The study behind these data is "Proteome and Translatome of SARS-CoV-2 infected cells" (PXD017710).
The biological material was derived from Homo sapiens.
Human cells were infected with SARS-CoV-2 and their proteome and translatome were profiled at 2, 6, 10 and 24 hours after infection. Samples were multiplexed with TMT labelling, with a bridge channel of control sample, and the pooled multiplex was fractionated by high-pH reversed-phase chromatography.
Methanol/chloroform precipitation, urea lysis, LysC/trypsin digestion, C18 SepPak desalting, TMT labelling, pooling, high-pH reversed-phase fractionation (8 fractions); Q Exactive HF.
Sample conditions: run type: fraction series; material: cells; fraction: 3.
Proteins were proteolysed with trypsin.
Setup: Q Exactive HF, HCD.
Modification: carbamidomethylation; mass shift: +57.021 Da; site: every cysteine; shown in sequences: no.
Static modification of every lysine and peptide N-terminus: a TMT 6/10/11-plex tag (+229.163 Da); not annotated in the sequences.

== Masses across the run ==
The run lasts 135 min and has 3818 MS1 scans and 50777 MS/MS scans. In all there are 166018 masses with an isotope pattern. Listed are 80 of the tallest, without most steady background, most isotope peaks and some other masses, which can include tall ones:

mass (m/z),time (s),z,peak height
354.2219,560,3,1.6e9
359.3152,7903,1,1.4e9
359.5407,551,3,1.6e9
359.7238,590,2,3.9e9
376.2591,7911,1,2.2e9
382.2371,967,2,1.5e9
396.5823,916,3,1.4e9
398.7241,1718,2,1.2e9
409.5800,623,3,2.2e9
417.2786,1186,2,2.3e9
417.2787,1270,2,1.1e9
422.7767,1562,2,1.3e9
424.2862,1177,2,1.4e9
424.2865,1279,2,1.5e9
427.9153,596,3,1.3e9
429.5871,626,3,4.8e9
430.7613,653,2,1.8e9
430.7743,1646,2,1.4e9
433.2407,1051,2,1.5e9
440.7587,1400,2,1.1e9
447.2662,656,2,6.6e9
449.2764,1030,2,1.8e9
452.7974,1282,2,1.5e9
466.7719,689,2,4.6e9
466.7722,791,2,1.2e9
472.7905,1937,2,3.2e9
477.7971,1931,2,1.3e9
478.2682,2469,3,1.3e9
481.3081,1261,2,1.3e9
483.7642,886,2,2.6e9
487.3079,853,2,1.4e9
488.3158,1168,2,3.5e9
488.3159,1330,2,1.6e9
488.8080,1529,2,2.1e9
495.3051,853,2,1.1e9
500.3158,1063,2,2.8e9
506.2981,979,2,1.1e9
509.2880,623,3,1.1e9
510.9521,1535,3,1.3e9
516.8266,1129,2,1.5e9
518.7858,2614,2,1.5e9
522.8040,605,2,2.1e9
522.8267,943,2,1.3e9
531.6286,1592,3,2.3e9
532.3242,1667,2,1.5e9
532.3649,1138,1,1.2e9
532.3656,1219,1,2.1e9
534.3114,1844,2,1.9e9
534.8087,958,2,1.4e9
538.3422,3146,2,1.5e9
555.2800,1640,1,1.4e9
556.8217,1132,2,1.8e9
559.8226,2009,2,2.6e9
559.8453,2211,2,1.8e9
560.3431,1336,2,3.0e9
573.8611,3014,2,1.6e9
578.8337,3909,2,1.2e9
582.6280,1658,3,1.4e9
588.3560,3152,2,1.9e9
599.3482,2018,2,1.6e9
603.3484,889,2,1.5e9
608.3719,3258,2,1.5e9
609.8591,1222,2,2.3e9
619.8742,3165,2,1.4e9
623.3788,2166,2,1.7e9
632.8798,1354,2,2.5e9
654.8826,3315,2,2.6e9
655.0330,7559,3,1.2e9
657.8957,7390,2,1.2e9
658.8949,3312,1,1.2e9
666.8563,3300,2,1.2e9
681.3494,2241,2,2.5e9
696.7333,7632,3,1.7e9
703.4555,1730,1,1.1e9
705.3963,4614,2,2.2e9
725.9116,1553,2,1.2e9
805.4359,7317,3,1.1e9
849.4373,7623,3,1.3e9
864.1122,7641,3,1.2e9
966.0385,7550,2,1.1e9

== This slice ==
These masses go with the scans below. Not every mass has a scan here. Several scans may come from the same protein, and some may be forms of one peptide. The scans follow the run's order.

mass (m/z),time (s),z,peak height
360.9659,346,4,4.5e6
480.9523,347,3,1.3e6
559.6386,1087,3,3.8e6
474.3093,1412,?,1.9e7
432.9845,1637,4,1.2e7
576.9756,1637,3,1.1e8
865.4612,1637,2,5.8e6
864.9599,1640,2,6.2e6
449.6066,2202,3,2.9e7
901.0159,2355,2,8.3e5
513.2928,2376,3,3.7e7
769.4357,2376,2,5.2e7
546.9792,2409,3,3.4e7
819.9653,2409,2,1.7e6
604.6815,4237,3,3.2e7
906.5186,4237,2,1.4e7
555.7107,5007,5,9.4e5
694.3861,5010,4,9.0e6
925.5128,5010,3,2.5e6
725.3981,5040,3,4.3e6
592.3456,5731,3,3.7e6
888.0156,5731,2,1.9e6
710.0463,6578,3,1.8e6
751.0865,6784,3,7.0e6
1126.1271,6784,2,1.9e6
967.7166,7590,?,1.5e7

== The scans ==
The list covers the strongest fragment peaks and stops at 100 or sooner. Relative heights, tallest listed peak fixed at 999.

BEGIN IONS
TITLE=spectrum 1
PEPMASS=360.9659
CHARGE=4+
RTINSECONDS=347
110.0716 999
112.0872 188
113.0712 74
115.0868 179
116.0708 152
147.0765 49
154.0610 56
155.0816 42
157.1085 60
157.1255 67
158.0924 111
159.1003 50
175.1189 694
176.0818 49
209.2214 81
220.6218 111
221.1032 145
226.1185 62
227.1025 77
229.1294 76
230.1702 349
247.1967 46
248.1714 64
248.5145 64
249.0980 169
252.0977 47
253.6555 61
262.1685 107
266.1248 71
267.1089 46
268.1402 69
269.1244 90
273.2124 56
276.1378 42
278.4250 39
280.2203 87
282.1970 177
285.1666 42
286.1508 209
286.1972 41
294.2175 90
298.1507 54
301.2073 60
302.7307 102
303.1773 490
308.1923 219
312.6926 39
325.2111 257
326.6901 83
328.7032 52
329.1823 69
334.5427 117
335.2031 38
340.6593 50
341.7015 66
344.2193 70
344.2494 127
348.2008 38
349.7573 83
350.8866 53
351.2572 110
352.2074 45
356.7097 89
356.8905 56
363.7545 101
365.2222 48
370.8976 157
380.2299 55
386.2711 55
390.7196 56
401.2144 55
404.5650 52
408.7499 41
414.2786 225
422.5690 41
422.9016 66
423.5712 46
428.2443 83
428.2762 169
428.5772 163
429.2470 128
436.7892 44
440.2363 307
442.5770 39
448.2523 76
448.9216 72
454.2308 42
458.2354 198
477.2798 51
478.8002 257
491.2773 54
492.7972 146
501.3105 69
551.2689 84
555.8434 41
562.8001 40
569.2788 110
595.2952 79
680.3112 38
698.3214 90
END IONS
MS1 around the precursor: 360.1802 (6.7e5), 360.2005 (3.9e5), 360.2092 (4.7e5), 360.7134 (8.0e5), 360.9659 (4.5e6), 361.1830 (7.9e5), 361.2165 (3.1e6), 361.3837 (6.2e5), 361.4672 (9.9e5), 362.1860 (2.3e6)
First choice: KREEHQR - 99%
From: Afadin (AFDN, P55196)
Assigned peaks: 110.0716: imm(H), 112.0872: imm(R-NH3), 157.1085: y1-H2O, 158.0924: y1-NH3, 175.1189: y1, 220.6218: y3++, 230.1702: intact tag, 248.5145: b2+++, 276.1378: y4-H2O++, 285.1666: y2-H2O, 286.1508: y2-NH3, 294.2175: b1++, 303.1773: y2, 334.5427: b4+++, 340.6593: y5-H2O++, 356.7097: precursor-NH3++++, 363.7545: b2-NH3++, 380.2299: b5+++, 428.2762: b3-NH3++, 436.7892: b3++, 440.2363: y3, 492.7972: b4-NH3++, 501.3105: b4++, 551.2689: y4-H2O, 569.2788: y4, 680.3112: y5-H2O, 698.3214: y5

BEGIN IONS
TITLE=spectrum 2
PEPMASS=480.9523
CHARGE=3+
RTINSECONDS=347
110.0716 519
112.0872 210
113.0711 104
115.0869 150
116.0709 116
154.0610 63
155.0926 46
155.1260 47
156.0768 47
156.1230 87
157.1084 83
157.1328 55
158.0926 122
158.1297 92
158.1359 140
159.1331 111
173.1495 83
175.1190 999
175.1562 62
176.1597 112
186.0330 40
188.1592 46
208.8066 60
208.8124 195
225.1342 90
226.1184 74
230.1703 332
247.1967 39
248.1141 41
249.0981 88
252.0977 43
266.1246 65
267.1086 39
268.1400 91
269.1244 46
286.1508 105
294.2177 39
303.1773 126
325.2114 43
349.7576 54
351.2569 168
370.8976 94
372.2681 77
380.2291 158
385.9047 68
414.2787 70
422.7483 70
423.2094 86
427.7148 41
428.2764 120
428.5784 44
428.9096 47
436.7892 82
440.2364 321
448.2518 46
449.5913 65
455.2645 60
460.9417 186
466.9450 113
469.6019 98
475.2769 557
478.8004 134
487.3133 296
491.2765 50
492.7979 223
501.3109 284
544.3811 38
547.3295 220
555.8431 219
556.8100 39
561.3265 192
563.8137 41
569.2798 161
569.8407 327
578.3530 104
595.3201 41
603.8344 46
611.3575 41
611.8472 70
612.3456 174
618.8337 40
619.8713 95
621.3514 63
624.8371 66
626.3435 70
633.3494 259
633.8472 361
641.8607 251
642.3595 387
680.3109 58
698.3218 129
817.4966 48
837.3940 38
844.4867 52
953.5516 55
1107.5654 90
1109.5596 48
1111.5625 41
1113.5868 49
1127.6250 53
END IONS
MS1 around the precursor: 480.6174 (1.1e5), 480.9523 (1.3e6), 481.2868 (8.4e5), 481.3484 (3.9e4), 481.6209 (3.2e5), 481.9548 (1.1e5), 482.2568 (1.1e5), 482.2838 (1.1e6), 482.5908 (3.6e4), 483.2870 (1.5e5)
Same neutral mass as scan 1, in a different charge state and at about the same time. The peaks in common include scan 1's b1++, b3++, b4++, y1, y2, y3, y4 and y5.
First choice: KREEHQR - 99%
From: Afadin (AFDN, P55196)
Assigned peaks: 110.0716: imm(H), 112.0872: imm(R-NH3), 157.1084: y1-H2O, 158.0926: y1-NH3, 175.1190: y1, 230.1703: intact tag, 286.1508: y2-NH3, 294.2177: b1++, 303.1773: y2, 372.2681: b2++, 423.2094: y3-NH3, 427.7148: y6++, 428.2764: b3-NH3++, 436.7892: b3++, 440.2364: y3, 475.2769: precursor-NH3+++, 492.7979: b4-NH3++, 501.3109: b4++, 561.3265: b5-NH3++, 569.2798: y4, 569.8407: b5++, 680.3109: y5-H2O, 698.3218: y5, 837.3940: y6-NH3

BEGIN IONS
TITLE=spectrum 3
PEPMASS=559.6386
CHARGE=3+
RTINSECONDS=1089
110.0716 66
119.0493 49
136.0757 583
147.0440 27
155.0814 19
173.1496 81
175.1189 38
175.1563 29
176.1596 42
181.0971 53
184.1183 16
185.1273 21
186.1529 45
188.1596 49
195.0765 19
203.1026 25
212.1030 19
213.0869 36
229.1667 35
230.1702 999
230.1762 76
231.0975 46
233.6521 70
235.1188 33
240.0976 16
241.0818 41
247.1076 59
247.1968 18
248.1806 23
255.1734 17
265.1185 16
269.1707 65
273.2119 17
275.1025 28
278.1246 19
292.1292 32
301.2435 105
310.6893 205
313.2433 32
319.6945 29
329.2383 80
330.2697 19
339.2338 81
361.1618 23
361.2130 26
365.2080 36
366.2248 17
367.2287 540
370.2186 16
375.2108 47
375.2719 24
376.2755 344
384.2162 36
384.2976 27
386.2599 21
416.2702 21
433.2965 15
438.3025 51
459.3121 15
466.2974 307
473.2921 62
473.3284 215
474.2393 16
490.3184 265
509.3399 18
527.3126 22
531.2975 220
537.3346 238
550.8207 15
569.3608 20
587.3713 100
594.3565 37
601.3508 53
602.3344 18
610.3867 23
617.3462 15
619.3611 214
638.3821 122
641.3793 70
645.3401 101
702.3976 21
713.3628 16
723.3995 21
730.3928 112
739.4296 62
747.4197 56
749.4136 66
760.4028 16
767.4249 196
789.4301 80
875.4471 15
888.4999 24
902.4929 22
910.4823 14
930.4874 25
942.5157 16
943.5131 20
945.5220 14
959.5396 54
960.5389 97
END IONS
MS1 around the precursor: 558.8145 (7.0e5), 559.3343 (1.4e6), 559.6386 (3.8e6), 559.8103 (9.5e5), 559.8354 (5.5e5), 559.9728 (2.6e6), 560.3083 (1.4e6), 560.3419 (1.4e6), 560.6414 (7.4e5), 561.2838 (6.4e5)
First choice: HVATEYQENK - 99%
From: Chromosome-associated kinesin KIF4A (KIF4A, O95239)
Assigned peaks: 110.0716: imm(H), 136.0757: imm(Y), 184.1183: b1++, 203.1026: internal-TE-CO, 213.0869: internal-TE-H2O, 230.1702: intact tag, 231.0975: internal-TE, 233.6521: b2++, 269.1707: b3++, 292.1292: internal-YQ, 310.6893: b4-H2O++, 319.6945: b4++, 339.2338: a1, 365.2080: y4-H2O++, 367.2287: b1, 375.2108: b5-H2O++, 376.2755: y1, 384.2162: b5++, 438.3025: a2, 466.2974: b2, 473.2921: y2-NH3, 490.3184: y2, 509.3399: a3, 537.3346: b3, 601.3508: y3-H2O, 602.3344: y3-NH3, 610.3867: a4, 619.3611: y3, 638.3821: b4, 730.3928: y4-NH3, 739.4296: a5, 747.4197: y4, 749.4136: b5-H2O, 767.4249: b5, 902.4929: a6, 910.4823: y5, 930.4874: b6

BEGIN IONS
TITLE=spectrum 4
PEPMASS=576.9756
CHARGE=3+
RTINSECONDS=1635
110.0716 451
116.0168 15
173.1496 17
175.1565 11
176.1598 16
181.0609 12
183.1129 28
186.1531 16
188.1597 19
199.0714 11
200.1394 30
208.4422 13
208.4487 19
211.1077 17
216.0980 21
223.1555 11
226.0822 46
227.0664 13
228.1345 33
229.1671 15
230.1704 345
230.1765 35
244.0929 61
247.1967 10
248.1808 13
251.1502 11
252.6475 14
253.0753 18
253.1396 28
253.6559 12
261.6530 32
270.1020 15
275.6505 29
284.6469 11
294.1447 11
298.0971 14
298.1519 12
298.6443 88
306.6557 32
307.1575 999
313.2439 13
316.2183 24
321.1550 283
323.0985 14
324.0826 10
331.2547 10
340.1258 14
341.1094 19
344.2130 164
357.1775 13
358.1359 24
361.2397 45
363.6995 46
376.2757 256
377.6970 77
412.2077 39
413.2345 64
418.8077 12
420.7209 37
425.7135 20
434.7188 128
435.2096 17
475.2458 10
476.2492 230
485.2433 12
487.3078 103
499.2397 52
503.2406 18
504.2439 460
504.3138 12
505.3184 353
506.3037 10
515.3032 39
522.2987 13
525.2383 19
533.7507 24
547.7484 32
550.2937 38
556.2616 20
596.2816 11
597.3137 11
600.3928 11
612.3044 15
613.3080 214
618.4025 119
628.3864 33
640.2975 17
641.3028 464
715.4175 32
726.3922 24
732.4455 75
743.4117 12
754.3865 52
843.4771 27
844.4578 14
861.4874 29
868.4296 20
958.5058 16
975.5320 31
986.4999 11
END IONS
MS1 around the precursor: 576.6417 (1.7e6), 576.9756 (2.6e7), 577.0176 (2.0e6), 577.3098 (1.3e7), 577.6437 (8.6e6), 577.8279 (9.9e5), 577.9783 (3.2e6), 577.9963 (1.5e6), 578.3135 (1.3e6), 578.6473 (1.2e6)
First choice: NCHLNENIEK - 99%
From: Isopentenyl-diphosphate Delta-isomerase 1 (IDI1, Q13907) (or a close relative)
Assigned peaks: 110.0716: imm(H), 200.1394: internal-LN-CO, 216.0980: internal-NE-CO, 223.1555: internal-HL-CO, 226.0822: internal-NE-H2O, 228.1345: internal-LN, 230.1704: intact tag, 244.0929: internal-NE, 251.1502: internal-HL, 270.1020: internal-CH-CO, 298.0971: internal-CH, 316.2183: a1, 321.1550: b3++, 340.1258: internal-NEN-H2O, 344.2130: b1, 357.1775: internal-LNE, 358.1359: internal-NEN, 376.2757: y1, 377.6970: b4++, 425.7135: b5-H2O++, 434.7188: b5++, 476.2492: a2, 487.3078: y2-H2O, 499.2397: b6++, 504.2439: b2, 505.3184: y2, 547.7484: b7-NH3++, 556.2616: b7++, 600.3928: y3-H2O, 613.3080: a3, 618.4025: y3, 641.3028: b3, 715.4175: y4-NH3, 726.3922: a4, 732.4455: y4, 754.3865: b4, 843.4771: y5-H2O, 844.4578: y5-NH3, 861.4874: y5, 868.4296: b5, 958.5058: y6-NH3, 975.5320: y6

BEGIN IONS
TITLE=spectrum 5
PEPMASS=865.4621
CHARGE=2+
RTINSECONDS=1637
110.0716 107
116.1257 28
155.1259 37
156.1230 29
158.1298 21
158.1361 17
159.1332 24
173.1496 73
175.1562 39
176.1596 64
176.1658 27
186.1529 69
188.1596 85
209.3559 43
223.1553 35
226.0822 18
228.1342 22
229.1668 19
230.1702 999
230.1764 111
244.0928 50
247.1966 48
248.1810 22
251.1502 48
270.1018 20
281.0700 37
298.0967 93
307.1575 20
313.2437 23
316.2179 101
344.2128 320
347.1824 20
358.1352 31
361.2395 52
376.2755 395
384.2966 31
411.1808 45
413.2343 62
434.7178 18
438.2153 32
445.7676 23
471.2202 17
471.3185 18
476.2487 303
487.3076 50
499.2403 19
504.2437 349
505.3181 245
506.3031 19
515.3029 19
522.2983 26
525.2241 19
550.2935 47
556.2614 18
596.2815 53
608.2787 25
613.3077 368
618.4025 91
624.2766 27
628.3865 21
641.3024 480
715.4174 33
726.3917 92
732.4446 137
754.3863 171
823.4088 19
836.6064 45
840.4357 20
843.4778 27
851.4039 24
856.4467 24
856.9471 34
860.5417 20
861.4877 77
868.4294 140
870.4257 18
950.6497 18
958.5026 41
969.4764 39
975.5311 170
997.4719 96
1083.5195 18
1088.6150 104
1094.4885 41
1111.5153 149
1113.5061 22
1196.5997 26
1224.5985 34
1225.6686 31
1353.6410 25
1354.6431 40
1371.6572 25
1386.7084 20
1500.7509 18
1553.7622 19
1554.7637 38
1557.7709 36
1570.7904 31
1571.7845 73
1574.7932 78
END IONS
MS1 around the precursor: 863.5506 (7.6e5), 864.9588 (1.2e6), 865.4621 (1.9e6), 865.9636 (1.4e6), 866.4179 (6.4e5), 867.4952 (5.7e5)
First choice: NCHLNENIEK picked at isotope +1 - 99%
From: Isopentenyl-diphosphate Delta-isomerase 1 (IDI1, Q13907) (or a close relative)
Assigned peaks: 110.0716: imm(H), 223.1553: internal-HL-CO, 226.0822: internal-NE-H2O, 228.1342: internal-LN, 230.1702: intact tag, 244.0928: internal-NE, 251.1502: internal-HL, 270.1018: internal-CH-CO, 298.0967: internal-CH, 316.2179: a1, 344.2128: b1, 358.1352: internal-NEN, 376.2755: y1, 411.1808: internal-CHL, 434.7178: b5++, 471.2202: internal-LNEN, 476.2487: a2, 487.3076: y2-H2O, 499.2403: b6++, 504.2437: b2, 505.3181: y2, 525.2241: internal-CHLN, 556.2614: b7++, 613.3077: a3, 618.4025: y3, 624.2766: b3-NH3, 641.3024: b3, 715.4174: y4-NH3, 726.3917: a4, 732.4446: y4, 754.3863: b4, 840.4357: a5, 843.4778: y5-H2O, 851.4039: b5-NH3, 856.4467: precursor-NH3++, 856.9471: precursor-NH3++ iso1, 861.4877: y5, 868.4294: b5, 958.5026: y6-NH3, 969.4764: a6, 975.5311: y6, 997.4719: b6, 1083.5195: a7, 1088.6150: y7, 1094.4885: b7-NH3, 1111.5153: b7, 1196.5997: a8, 1224.5985: b8, 1225.6686: y8, 1353.6410: b9, 1354.6431: b9 iso1

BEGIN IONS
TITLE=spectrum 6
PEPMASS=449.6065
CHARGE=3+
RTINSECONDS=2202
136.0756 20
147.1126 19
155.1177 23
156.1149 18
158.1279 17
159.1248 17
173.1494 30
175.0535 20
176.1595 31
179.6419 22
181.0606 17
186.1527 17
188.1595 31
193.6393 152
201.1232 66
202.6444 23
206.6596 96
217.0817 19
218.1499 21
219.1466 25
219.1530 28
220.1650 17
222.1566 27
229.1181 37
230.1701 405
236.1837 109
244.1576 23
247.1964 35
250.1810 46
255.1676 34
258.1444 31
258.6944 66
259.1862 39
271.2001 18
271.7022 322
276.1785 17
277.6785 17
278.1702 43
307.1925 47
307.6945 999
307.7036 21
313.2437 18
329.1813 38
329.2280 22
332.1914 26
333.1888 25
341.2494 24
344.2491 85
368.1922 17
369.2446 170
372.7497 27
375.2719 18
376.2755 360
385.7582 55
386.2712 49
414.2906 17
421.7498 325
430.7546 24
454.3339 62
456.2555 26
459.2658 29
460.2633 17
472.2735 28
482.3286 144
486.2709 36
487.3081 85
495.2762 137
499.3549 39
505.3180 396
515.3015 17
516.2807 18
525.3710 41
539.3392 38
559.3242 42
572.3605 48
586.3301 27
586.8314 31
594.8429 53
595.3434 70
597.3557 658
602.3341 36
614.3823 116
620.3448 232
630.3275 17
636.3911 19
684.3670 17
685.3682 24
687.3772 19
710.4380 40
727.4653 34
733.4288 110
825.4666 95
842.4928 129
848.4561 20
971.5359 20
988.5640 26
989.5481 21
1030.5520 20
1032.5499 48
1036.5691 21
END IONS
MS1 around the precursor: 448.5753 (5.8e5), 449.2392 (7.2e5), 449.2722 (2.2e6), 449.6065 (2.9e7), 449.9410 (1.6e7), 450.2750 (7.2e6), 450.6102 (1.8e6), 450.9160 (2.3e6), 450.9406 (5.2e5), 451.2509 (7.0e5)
First choice: RLDIDEK - 99%
From: Afadin (AFDN, P55196)
Assigned peaks: 193.6393: b1++, 201.1232: internal-LD-CO, 229.1181: internal-LD, 230.1701: intact tag, 244.1576: y2-H2O++, 250.1810: b2++, 307.6945: b3++, 376.2755: y1, 386.2712: b1, 421.7498: b5++, 472.2735: y6-H2O++, 482.3286: b2-NH3, 486.2709: b6++, 487.3081: y2-H2O, 499.3549: b2, 505.3180: y2, 597.3557: b3-NH3, 602.3341: y3-H2O, 614.3823: b3, 620.3448: y3, 710.4380: b4-NH3, 727.4653: b4, 733.4288: y4, 825.4666: b5-NH3, 842.4928: b5, 848.4561: y5, 971.5359: b6

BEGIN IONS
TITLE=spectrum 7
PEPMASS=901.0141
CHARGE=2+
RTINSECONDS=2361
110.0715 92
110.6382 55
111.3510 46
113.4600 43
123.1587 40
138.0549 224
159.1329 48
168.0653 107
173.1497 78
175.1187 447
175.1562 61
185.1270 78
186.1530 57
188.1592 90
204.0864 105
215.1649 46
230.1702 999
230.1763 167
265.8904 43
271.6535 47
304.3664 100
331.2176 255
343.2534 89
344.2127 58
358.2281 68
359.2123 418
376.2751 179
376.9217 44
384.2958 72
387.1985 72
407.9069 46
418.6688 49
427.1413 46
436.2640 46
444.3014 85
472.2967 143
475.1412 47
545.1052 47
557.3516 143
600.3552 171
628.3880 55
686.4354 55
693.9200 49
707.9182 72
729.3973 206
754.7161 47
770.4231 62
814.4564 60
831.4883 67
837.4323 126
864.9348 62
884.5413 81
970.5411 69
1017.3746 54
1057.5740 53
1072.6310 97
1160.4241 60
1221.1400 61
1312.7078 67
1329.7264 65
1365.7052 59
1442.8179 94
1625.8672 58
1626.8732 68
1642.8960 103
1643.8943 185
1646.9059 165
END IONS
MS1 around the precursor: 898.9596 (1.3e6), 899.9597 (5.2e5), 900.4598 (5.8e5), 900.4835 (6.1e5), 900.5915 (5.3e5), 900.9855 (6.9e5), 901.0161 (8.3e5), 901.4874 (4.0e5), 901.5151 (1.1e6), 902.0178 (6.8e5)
First choice: EIQELQSKPDR - 99%
From: Afadin (AFDN, P55196)
Assigned peaks: 175.1187: y1, 230.1702: intact tag, 331.2176: a1, 359.2123: b1, 387.1985: y3, 444.3014: a2, 472.2967: b2, 600.3552: b3, 686.4354: internal-LQSK, 707.9182: b8++, 729.3973: b4, 814.4564: y5-NH3, 831.4883: y5, 970.5411: b6, 1057.5740: b7, 1072.6310: y7, 1312.7078: y9-NH3, 1329.7264: y9, 1442.8179: y10

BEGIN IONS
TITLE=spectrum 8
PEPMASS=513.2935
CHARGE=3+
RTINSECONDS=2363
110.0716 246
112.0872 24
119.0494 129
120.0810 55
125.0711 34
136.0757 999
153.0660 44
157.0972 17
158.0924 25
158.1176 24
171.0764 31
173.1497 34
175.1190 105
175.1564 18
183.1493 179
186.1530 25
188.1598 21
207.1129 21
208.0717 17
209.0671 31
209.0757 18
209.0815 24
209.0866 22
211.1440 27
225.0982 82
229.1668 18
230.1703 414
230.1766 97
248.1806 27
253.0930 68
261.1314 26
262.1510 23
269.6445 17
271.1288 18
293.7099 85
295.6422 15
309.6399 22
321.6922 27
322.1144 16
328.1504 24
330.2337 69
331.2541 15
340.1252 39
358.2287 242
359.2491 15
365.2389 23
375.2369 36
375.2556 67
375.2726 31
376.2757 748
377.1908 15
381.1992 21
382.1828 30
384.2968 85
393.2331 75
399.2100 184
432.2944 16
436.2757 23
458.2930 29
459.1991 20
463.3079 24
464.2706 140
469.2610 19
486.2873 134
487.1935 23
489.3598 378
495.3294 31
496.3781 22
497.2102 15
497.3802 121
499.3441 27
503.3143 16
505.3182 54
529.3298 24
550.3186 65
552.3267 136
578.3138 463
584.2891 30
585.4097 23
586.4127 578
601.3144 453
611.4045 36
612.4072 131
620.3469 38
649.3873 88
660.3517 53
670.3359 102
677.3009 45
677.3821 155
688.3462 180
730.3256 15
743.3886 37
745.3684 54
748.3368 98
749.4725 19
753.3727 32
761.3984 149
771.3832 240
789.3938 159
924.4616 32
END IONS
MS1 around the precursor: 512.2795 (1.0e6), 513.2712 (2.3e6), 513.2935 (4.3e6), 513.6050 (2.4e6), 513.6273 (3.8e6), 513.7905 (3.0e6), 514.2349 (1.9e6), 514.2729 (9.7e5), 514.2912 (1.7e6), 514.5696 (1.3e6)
First choice: QQDSTYPIK - 99%
From: Dolichyl-diphosphooligosaccharide--protein glycosyltransferase subunit STT3A (STT3A, P46977)
Assigned peaks: 136.0757: imm(Y), 183.1493: internal-PI-CO, 211.1440: internal-PI, 230.1703: intact tag, 293.7099: y3++, 330.2337: a1, 358.2287: b1, 359.2491: y1-NH3, 376.2757: y1, 458.2930: a2, 469.2610: b2-NH3, 486.2873: b2, 489.3598: y2, 584.2891: b3-NH3, 586.4127: y3, 601.3144: b3, 660.3517: a4, 670.3359: b4-H2O, 688.3462: b4, 749.4725: y4, 761.3984: a5, 771.3832: b5-H2O, 789.3938: b5

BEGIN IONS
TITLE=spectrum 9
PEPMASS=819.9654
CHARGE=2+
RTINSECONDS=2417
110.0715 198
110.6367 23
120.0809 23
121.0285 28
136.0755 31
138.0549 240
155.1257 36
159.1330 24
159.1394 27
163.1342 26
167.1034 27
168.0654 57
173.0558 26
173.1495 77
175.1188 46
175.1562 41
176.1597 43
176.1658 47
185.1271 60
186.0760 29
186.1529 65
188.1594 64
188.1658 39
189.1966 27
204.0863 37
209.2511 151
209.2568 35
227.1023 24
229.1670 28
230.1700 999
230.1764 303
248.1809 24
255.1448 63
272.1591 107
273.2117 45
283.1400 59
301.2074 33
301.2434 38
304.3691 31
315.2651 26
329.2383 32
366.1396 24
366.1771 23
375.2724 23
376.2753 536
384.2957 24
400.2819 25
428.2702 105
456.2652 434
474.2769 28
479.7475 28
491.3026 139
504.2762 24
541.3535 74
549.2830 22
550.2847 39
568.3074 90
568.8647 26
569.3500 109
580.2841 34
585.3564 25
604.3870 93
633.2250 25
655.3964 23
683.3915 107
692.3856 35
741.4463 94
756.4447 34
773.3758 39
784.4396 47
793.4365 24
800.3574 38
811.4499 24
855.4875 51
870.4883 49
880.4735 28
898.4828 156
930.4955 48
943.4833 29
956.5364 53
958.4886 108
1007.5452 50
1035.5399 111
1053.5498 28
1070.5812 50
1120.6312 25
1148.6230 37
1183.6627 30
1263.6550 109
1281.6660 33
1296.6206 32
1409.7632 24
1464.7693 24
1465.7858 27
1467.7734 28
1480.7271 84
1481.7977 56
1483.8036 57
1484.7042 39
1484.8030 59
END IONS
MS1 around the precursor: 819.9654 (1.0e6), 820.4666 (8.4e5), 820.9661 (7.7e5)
First choice: PEINTNHLDK - 99%
From: Isopentenyl-diphosphate Delta-isomerase 1 (IDI1, Q13907)
Assigned peaks: 110.0715: imm(H), 230.1700: intact tag, 366.1771: internal-HLD, 376.2753: y1, 428.2702: a2, 456.2652: b2, 474.2769: y2-NH3, 491.3026: y2, 541.3535: a3, 569.3500: b3, 604.3870: y3, 655.3964: a4, 683.3915: b4, 741.4463: y4, 756.4447: a5, 784.4396: b5, 811.4499: precursor-NH3++, 855.4875: y5, 870.4883: a6, 880.4735: b6-H2O, 898.4828: b6, 956.5364: y6, 1007.5452: a7, 1035.5399: b7, 1053.5498: y7-NH3, 1070.5812: y7, 1120.6312: a8, 1148.6230: b8, 1183.6627: y8, 1263.6550: b9

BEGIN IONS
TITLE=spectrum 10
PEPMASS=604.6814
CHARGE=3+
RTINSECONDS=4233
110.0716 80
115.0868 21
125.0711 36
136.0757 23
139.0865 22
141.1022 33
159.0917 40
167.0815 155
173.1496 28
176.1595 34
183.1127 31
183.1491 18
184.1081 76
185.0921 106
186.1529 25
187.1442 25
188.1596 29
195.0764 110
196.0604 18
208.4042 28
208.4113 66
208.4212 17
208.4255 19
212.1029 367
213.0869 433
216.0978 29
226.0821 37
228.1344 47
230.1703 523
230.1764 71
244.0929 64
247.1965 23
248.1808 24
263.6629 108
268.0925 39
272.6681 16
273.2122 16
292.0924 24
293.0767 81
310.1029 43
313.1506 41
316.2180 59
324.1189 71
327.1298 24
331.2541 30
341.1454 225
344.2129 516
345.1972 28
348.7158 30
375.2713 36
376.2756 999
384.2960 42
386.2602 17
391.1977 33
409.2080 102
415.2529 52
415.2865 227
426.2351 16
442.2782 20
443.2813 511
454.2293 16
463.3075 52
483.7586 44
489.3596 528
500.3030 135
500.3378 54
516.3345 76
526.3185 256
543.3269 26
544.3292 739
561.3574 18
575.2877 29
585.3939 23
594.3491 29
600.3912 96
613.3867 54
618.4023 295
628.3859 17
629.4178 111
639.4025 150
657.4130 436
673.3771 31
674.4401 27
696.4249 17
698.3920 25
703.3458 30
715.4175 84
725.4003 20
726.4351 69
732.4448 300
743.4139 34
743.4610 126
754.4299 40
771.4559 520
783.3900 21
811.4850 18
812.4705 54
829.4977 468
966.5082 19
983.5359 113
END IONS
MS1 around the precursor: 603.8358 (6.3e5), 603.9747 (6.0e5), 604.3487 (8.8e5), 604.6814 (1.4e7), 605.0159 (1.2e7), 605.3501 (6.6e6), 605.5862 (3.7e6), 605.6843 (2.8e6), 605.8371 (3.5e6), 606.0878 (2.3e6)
First choice: NVTLNPDPNEIK - 99%
From: Isopentenyl-diphosphate Delta-isomerase 1 (IDI1, Q13907)
Assigned peaks: 184.1081: internal-NP-CO, 185.0921: internal-PD-CO, 212.1029: internal-NP, 213.0869: internal-PD, 216.0978: internal-NE-CO, 226.0821: internal-NE-H2O, 228.1344: internal-LN, 230.1703: intact tag, 244.0929: internal-NE, 316.2180: a1, 327.1298: internal-NPD, 341.1454: internal-PNE, 344.2129: b1, 376.2756: y1, 415.2529: y5++, 415.2865: a2, 426.2351: internal-TLNP, 443.2813: b2, 454.2293: internal-PNEI, 489.3596: y2, 516.3345: a3, 526.3185: b3-H2O, 544.3292: b3, 600.3912: y3-H2O, 618.4023: y3, 629.4178: a4, 639.4025: b4-H2O, 657.4130: b4, 715.4175: y4-NH3, 732.4448: y4, 743.4610: a5, 754.4299: b5-NH3, 771.4559: b5, 811.4850: y5-H2O, 812.4705: y5-NH3, 829.4977: y5, 966.5082: b7-NH3, 983.5359: b7

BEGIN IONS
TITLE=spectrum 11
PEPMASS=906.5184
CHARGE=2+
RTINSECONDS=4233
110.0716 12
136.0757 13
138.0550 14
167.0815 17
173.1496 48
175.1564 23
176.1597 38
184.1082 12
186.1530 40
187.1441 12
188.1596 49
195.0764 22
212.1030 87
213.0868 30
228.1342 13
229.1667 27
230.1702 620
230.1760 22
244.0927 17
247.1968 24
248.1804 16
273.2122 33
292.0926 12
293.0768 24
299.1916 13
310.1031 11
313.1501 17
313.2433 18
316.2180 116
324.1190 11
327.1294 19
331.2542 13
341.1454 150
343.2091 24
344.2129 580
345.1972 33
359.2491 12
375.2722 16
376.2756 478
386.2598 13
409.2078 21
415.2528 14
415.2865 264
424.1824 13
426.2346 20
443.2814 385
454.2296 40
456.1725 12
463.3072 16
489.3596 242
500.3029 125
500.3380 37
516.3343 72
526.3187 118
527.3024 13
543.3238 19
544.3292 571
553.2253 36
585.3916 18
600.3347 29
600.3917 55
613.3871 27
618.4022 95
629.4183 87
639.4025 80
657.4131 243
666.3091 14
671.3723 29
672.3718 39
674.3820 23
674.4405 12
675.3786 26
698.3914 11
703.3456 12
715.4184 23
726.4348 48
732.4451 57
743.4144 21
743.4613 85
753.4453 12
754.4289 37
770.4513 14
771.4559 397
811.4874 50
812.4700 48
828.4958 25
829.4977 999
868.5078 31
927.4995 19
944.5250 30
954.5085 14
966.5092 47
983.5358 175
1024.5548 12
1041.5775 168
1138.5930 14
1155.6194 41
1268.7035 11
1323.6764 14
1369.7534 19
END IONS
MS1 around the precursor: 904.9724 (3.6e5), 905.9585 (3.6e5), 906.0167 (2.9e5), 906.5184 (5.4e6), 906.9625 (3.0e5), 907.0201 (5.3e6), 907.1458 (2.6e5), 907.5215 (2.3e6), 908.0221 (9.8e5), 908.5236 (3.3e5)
Same neutral mass as scan 10, at another charge and at about the same time. Recurring here: scan 10's b4, b5, b7, y1, y2, y3, y4 and y5.
First choice: NVTLNPDPNEIK - 99%
From: Isopentenyl-diphosphate Delta-isomerase 1 (IDI1, Q13907)
Assigned peaks: 184.1082: internal-NP-CO, 212.1030: internal-NP, 213.0868: internal-PD, 228.1342: internal-LN, 230.1702: intact tag, 244.0927: internal-NE, 316.2180: a1, 327.1294: internal-NPD, 341.1454: internal-PNE, 344.2129: b1, 359.2491: y1-NH3, 376.2756: y1, 415.2865: a2, 424.1824: internal-NPDP, 426.2346: internal-TLNP, 443.2814: b2, 454.2296: internal-PNEI, 456.1725: internal-DPNE, 489.3596: y2, 516.3343: a3, 526.3187: b3-H2O, 527.3024: b3-NH3, 544.3292: b3, 553.2253: internal-PDPNE, 600.3917: y3-H2O, 618.4022: y3, 629.4183: a4, 639.4025: b4-H2O, 657.4131: b4, 666.3091: internal-PDPNEI, 715.4184: y4-NH3, 732.4451: y4, 743.4613: a5, 753.4453: b5-H2O, 754.4289: b5-NH3, 771.4559: b5, 811.4874: y5-H2O, 812.4700: y5-NH3, 829.4977: y5, 868.5078: b6, 927.4995: y6-NH3, 944.5250: y6, 966.5092: b7-NH3, 983.5358: b7, 1024.5548: y7-NH3, 1041.5775: y7, 1138.5930: y8-NH3, 1155.6194: y8, 1268.7035: y9, 1323.6764: b10, 1369.7534: y10

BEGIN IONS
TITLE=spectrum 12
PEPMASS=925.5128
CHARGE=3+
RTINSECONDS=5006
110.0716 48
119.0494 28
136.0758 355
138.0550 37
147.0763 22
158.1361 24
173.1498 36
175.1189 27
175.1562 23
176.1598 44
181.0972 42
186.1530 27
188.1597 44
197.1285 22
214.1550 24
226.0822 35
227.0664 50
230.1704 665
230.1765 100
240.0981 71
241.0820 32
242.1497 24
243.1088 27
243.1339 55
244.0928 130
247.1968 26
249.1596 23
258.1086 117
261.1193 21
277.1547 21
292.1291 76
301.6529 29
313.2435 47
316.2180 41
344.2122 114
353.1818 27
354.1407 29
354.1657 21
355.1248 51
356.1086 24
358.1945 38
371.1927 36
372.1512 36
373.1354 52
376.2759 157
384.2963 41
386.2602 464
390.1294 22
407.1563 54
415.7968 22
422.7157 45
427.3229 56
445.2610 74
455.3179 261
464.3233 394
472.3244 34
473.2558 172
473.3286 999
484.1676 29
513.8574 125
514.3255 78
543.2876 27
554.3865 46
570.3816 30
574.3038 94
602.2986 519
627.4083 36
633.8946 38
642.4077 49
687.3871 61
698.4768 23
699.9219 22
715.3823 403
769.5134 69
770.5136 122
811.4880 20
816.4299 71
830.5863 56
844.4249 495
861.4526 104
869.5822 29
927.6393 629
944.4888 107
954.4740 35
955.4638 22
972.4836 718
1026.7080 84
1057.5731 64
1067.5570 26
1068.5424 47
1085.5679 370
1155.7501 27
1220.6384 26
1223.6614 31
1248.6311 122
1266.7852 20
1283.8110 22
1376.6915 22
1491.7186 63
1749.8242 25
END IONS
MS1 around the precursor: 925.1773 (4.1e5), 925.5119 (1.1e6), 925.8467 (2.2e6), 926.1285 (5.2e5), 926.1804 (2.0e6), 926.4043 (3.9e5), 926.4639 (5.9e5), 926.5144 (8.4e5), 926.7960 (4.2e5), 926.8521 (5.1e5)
First choice: NEELEQLYQDQEVPKPK - 99%
From: Pyridoxine-5'-phosphate oxidase (PNPO, Q9NVS9)
Assigned peaks: 136.0758: imm(Y), 197.1285: internal-VP, 214.1550: internal-QL-CO, 230.1704: intact tag, 240.0981: internal-EQ-H2O, 242.1497: internal-QL, 243.1339: internal-EL, 244.0928: internal-QD, 249.1596: internal-LY-CO, 258.1086: internal-EQ, 277.1547: internal-LY, 292.1291: internal-YQ, 316.2180: a1, 344.2122: b1, 353.1818: internal-LEQ-H2O, 355.1248: internal-DQE-H2O, 371.1927: internal-LEQ, 372.1512: internal-QDQ, 373.1354: internal-DQE, 376.2759: y1, 407.1563: internal-YQD, 415.7968: y3++, 445.2610: a2, 455.3179: y2-H2O, 464.3233: y4++, 473.2558: b2, 473.3286: y2, 513.8574: y5++, 554.3865: internal-VPK, 574.3038: a3, 602.2986: b3, 633.8946: y7-NH3++, 642.4077: y7++, 687.3871: a4, 699.9219: y8++, 715.3823: b4, 816.4299: a5, 830.5863: y3, 844.4249: b5, 927.6393: y4, 944.4888: a6, 954.4740: b6-H2O, 955.4638: b6-NH3, 972.4836: b6, 1026.7080: y5, 1057.5731: a7, 1067.5570: b7-H2O, 1068.5424: b7-NH3, 1085.5679: b7, 1155.7501: y6, 1220.6384: a8, 1248.6311: b8, 1266.7852: y7-NH3, 1283.8110: y7, 1376.6915: b9, 1491.7186: b10

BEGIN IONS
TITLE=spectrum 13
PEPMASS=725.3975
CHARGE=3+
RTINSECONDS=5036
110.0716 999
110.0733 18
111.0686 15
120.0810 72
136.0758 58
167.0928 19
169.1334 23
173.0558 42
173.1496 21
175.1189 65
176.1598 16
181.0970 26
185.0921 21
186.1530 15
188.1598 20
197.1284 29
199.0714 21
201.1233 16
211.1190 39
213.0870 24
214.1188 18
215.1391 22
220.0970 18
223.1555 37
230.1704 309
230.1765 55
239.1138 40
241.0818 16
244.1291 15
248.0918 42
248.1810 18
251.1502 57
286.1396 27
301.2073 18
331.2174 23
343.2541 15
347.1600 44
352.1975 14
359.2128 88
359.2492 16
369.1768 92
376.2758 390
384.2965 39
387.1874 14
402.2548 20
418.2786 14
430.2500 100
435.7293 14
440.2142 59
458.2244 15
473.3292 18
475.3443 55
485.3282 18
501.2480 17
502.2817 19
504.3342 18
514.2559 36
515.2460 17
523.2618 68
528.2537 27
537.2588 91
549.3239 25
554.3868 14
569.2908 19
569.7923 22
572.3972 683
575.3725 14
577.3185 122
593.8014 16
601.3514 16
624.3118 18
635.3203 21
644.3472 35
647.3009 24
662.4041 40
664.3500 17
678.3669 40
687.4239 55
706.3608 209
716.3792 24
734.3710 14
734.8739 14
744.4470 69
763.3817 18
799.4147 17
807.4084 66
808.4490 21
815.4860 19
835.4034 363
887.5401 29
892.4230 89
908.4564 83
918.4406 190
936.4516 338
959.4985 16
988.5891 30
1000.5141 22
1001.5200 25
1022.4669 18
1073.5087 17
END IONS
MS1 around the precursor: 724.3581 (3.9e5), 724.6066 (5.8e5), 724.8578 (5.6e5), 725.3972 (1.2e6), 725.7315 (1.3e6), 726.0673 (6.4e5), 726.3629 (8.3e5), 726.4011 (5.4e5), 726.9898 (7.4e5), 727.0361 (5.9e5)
First choice: EAFEETHLTSLDPVK - 99%
From: Pyridoxine-5'-phosphate oxidase (PNPO, Q9NVS9)
Assigned peaks: 110.0716: imm(H), 120.0810: imm(F), 169.1334: internal-PV-CO, 185.0921: internal-DP-CO, 197.1284: internal-PV, 201.1233: internal-SL, 211.1190: internal-TH-CO, 213.0870: internal-DP, 215.1391: internal-LT, 223.1555: internal-HL-CO, 230.1704: intact tag, 239.1138: internal-TH, 251.1502: internal-HL, 331.2174: a1, 352.1975: internal-THL, 359.2128: b1, 359.2492: y1-NH3, 376.2758: y1, 402.2548: a2, 430.2500: b2, 475.3443: y2, 528.2537: b7-H2O++, 537.2588: b7++, 549.3239: a3, 554.3868: y3-H2O, 572.3972: y3, 577.3185: b3, 593.8014: b8++, 635.3203: b9-H2O++, 678.3669: a4, 687.4239: y4, 706.3608: b4, 807.4084: a5, 835.4034: b5, 887.5401: y6, 908.4564: a6, 918.4406: b6-H2O, 936.4516: b6, 988.5891: y7, 1073.5087: b7

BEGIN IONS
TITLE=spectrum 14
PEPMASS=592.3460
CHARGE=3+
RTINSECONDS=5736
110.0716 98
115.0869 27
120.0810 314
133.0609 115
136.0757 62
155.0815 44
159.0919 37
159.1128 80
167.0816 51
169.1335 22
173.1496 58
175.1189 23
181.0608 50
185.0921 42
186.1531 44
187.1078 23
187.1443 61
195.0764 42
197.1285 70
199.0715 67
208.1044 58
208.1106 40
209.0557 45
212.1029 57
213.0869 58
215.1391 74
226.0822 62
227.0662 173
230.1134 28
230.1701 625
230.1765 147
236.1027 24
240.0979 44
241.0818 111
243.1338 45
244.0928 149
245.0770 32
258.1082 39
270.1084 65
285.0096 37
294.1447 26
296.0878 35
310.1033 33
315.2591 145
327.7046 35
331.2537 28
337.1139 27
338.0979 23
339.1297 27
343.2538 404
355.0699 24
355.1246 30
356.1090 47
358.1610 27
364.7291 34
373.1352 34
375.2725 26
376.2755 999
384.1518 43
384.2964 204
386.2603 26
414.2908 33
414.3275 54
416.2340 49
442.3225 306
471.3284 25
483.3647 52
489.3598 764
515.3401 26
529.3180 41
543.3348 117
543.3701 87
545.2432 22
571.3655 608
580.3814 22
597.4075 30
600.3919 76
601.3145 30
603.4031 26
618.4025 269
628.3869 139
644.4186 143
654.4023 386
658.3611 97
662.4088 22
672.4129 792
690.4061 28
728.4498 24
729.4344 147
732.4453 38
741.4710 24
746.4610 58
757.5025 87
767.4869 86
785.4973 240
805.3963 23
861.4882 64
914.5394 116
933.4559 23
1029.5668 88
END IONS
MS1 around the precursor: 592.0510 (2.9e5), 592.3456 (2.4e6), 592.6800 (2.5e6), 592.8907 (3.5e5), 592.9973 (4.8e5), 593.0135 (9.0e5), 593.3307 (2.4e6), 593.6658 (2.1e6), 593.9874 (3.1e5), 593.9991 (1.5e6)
First choice: LVETLEDQELK - 99%
From: Chromosome-associated kinesin KIF4A (KIF4A, O95239) (or a close relative)
Assigned peaks: 187.1443: internal-TL-CO, 197.1285: internal-TL-H2O, 215.1391: internal-TL, 227.0662: internal-ED-H2O, 230.1134: internal-QE-CO, 230.1701: intact tag, 240.0979: internal-QE-H2O, 243.1338: internal-LE, 244.0928: internal-DQ, 245.0770: internal-ED, 258.1082: internal-QE, 315.2591: a1, 343.2538: b1, 355.1246: internal-EDQ-H2O, 358.1610: internal-LED, 364.7291: y4-H2O++, 373.1352: internal-EDQ, 376.2755: y1, 414.3275: a2, 442.3225: b2, 489.3598: y2, 543.3701: a3, 571.3655: b3, 600.3919: y3-H2O, 618.4025: y3, 644.4186: a4, 654.4023: b4-H2O, 672.4129: b4, 728.4498: y4-H2O, 729.4344: y4-NH3, 746.4610: y4, 757.5025: a5, 767.4869: b5-H2O, 785.4973: b5, 861.4882: y5, 914.5394: b6, 1029.5668: b7
Another precursor seems to contribute: ADLEM(ox)QIENLK, charge 3, m/z 593.33; its peaks: 416.2340: b2, 529.3180: b3, 603.4031: y3, 658.3611: b4, 732.4453: y4, 805.3963: b5, 933.4559: b6

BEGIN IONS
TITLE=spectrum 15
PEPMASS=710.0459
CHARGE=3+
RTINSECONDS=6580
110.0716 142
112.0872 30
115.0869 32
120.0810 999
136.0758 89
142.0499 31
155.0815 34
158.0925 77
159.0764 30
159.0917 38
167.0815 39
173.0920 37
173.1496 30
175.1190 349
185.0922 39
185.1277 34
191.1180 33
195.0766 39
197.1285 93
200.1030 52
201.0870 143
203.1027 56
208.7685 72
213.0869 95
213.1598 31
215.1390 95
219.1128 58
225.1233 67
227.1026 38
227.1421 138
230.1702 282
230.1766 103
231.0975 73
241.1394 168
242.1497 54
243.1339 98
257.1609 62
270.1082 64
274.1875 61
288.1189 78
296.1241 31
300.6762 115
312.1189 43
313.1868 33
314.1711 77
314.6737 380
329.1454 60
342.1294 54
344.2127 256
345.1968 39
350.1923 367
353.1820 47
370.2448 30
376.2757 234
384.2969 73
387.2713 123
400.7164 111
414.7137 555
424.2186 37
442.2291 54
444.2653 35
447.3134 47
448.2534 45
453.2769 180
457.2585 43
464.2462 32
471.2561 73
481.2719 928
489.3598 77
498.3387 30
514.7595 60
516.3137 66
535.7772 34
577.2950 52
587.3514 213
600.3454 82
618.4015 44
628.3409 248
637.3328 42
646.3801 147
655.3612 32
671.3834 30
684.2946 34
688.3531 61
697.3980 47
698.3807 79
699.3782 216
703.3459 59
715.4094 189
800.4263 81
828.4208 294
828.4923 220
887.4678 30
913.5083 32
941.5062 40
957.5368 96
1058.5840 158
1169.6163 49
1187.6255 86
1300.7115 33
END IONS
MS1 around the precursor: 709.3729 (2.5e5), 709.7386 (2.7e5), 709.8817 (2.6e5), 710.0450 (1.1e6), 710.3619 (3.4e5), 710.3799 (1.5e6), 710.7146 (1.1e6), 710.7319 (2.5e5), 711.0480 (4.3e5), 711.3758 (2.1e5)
First choice: NHFAEIETELQAELVR - 99%
From: Chromosome-associated kinesin KIF4A (KIF4A, O95239)
Assigned peaks: 110.0716: imm(H), 112.0872: imm(R-NH3), 120.0810: imm(F), 158.0925: y1-NH3, 173.0920: internal-AE-CO, 175.1190: y1, 191.1180: internal-FA-CO, 200.1030: internal-QA, 201.0870: internal-AE, 203.1027: internal-ET-CO, 213.0869: internal-ET-H2O, 213.1598: internal-LV, 215.1390: internal-EI-CO, 219.1128: internal-FA, 225.1233: internal-EI-H2O, 230.1702: intact tag, 231.0975: internal-ET, 241.1394: b2++, 242.1497: internal-LQ, 243.1339: internal-EI, 257.1609: y2-NH3, 274.1875: y2, 313.1868: internal-LQA, 314.1711: internal-AEI, 314.6737: b3++, 329.1454: internal-QAE, 344.2127: b1, 350.1923: b4++, 370.2448: y3-NH3, 387.2713: y3, 414.7137: b5++, 442.2291: internal-ELQA, 453.2769: a2, 464.2462: b2-NH3, 471.2561: b6++, 481.2719: b2, 516.3137: y4, 535.7772: b7++, 577.2950: b8-H2O++, 587.3514: y5, 600.3454: a3, 628.3409: b3, 671.3834: a4, 697.3980: y6-H2O, 698.3807: y6-NH3, 699.3782: b4, 715.4094: y6, 800.4263: a5, 828.4208: b5, 828.4923: y7, 913.5083: a6, 941.5062: b6, 957.5368: y8, 1058.5840: y9, 1169.6163: y10-H2O, 1187.6255: y10, 1300.7115: y11

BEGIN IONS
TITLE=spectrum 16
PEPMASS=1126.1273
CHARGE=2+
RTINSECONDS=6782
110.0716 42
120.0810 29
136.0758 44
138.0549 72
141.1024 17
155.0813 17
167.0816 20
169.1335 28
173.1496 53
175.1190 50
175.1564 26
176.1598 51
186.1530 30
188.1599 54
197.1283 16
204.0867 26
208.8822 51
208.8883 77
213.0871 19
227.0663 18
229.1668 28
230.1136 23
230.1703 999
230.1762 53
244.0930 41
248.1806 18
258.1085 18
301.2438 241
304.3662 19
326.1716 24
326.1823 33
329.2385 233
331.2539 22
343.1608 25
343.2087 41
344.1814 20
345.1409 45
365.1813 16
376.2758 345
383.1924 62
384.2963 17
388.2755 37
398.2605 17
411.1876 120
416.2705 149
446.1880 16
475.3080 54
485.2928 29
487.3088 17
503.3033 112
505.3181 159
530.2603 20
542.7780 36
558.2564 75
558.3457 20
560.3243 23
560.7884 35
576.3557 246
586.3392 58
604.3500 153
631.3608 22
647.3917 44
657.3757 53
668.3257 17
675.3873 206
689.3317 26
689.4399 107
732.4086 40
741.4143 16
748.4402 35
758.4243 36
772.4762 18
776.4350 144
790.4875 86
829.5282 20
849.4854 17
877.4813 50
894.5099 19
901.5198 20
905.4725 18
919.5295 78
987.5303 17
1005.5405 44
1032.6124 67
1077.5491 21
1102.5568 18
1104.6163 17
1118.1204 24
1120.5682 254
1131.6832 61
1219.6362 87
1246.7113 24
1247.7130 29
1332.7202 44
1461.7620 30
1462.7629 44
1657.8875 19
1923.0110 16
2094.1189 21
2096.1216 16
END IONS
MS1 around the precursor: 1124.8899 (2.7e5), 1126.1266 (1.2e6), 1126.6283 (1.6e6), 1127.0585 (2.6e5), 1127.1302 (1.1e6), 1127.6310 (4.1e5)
First choice: VSSTATTQDVIETLAEK - 99%
From: Afadin (AFDN, P55196)
Assigned peaks: 230.1136: internal-TQ, 230.1703: intact tag, 244.0930: internal-QD, 301.2438: a1, 326.1716: internal-IET-H2O, 329.2385: b1, 343.1608: internal-QDV, 344.1814: internal-IET, 345.1409: internal-TQD, 376.2758: y1, 388.2755: a2, 398.2605: b2-H2O, 416.2705: b2, 446.1880: internal-TTQD, 475.3080: a3, 485.2928: b3-H2O, 487.3088: y2-H2O, 503.3033: b3, 505.3181: y2, 558.3457: y3-H2O, 576.3557: y3, 586.3392: b4-H2O, 604.3500: b4, 647.3917: a5, 657.3757: b5-H2O, 675.3873: b5, 689.4399: y4, 748.4402: a6, 758.4243: b6-H2O, 772.4762: y5-H2O, 776.4350: b6, 790.4875: y5, 849.4854: a7, 877.4813: b7, 901.5198: y6-H2O, 919.5295: y6, 987.5303: b8-H2O, 1005.5405: b8, 1032.6124: y7, 1102.5568: b9-H2O, 1120.5682: b9, 1131.6832: y8, 1219.6362: b10, 1246.7113: y9, 1247.7130: y9 iso1, 1332.7202: b11, 1461.7620: b12, 1462.7629: b12 iso1, 1657.8875: b14-H2O, 1923.0110: y16

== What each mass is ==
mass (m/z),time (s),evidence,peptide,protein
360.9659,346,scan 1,KREEHQR,AFDN
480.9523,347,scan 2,KREEHQR,AFDN
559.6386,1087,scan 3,HVATEYQENK,KIF4A
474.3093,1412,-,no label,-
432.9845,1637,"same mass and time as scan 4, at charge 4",NCHLNENIEK,IDI1 (or a close relative)
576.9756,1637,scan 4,NCHLNENIEK,IDI1 (or a close relative)
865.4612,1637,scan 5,NCHLNENIEK picked at isotope +1,IDI1 (or a close relative)
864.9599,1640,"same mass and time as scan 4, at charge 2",NCHLNENIEK,IDI1 (or a close relative)
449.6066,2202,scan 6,RLDIDEK,AFDN
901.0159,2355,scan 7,EIQELQSKPDR,AFDN
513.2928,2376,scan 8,QQDSTYPIK,STT3A
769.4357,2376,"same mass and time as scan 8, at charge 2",QQDSTYPIK,STT3A
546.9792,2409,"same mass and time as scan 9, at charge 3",PEINTNHLDK,IDI1
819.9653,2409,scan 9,PEINTNHLDK,IDI1
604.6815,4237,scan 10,NVTLNPDPNEIK,IDI1
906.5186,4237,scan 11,NVTLNPDPNEIK,IDI1
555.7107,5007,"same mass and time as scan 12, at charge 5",NEELEQLYQDQEVPKPK,PNPO
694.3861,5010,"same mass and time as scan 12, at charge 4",NEELEQLYQDQEVPKPK,PNPO
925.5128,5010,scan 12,NEELEQLYQDQEVPKPK,PNPO
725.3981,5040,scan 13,EAFEETHLTSLDPVK,PNPO
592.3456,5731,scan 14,LVETLEDQELK,KIF4A (or a close relative)
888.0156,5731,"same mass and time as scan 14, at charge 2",LVETLEDQELK,KIF4A (or a close relative)
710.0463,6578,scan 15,NHFAEIETELQAELVR,KIF4A
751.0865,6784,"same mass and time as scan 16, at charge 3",VSSTATTQDVIETLAEK,AFDN
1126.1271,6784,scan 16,VSSTATTQDVIETLAEK,AFDN
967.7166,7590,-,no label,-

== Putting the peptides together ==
- Scans 1, 2, 6, 7 and 16: 4 peptides of Afadin (AFDN, P55196). These scans cover residues 62-78, 103-109, 1411-1417 and 1539-1549 of its 1824 residues.
- Scans 3, 14 and 15: 3 peptides of Chromosome-associated kinesin KIF4A (KIF4A, O95239). These scans cover residues 450-460, 907-922 and 1195-1204 of its 1232 residues. 1 of the peptides could also come from a close relative.
- Scans 4, 5, 9, 10 and 11: 3 peptides of Isopentenyl-diphosphate Delta-isomerase 1 (IDI1, Q13907). These scans cover residues 2-11, 38-47 and 158-169 of its 227 residues. 1 of the peptides could also come from a close relative.
- Scans 12 and 13: 2 peptides of Pyridoxine-5'-phosphate oxidase (PNPO, Q9NVS9). These scans cover residues 46-60 and 188-204 of its 261 residues.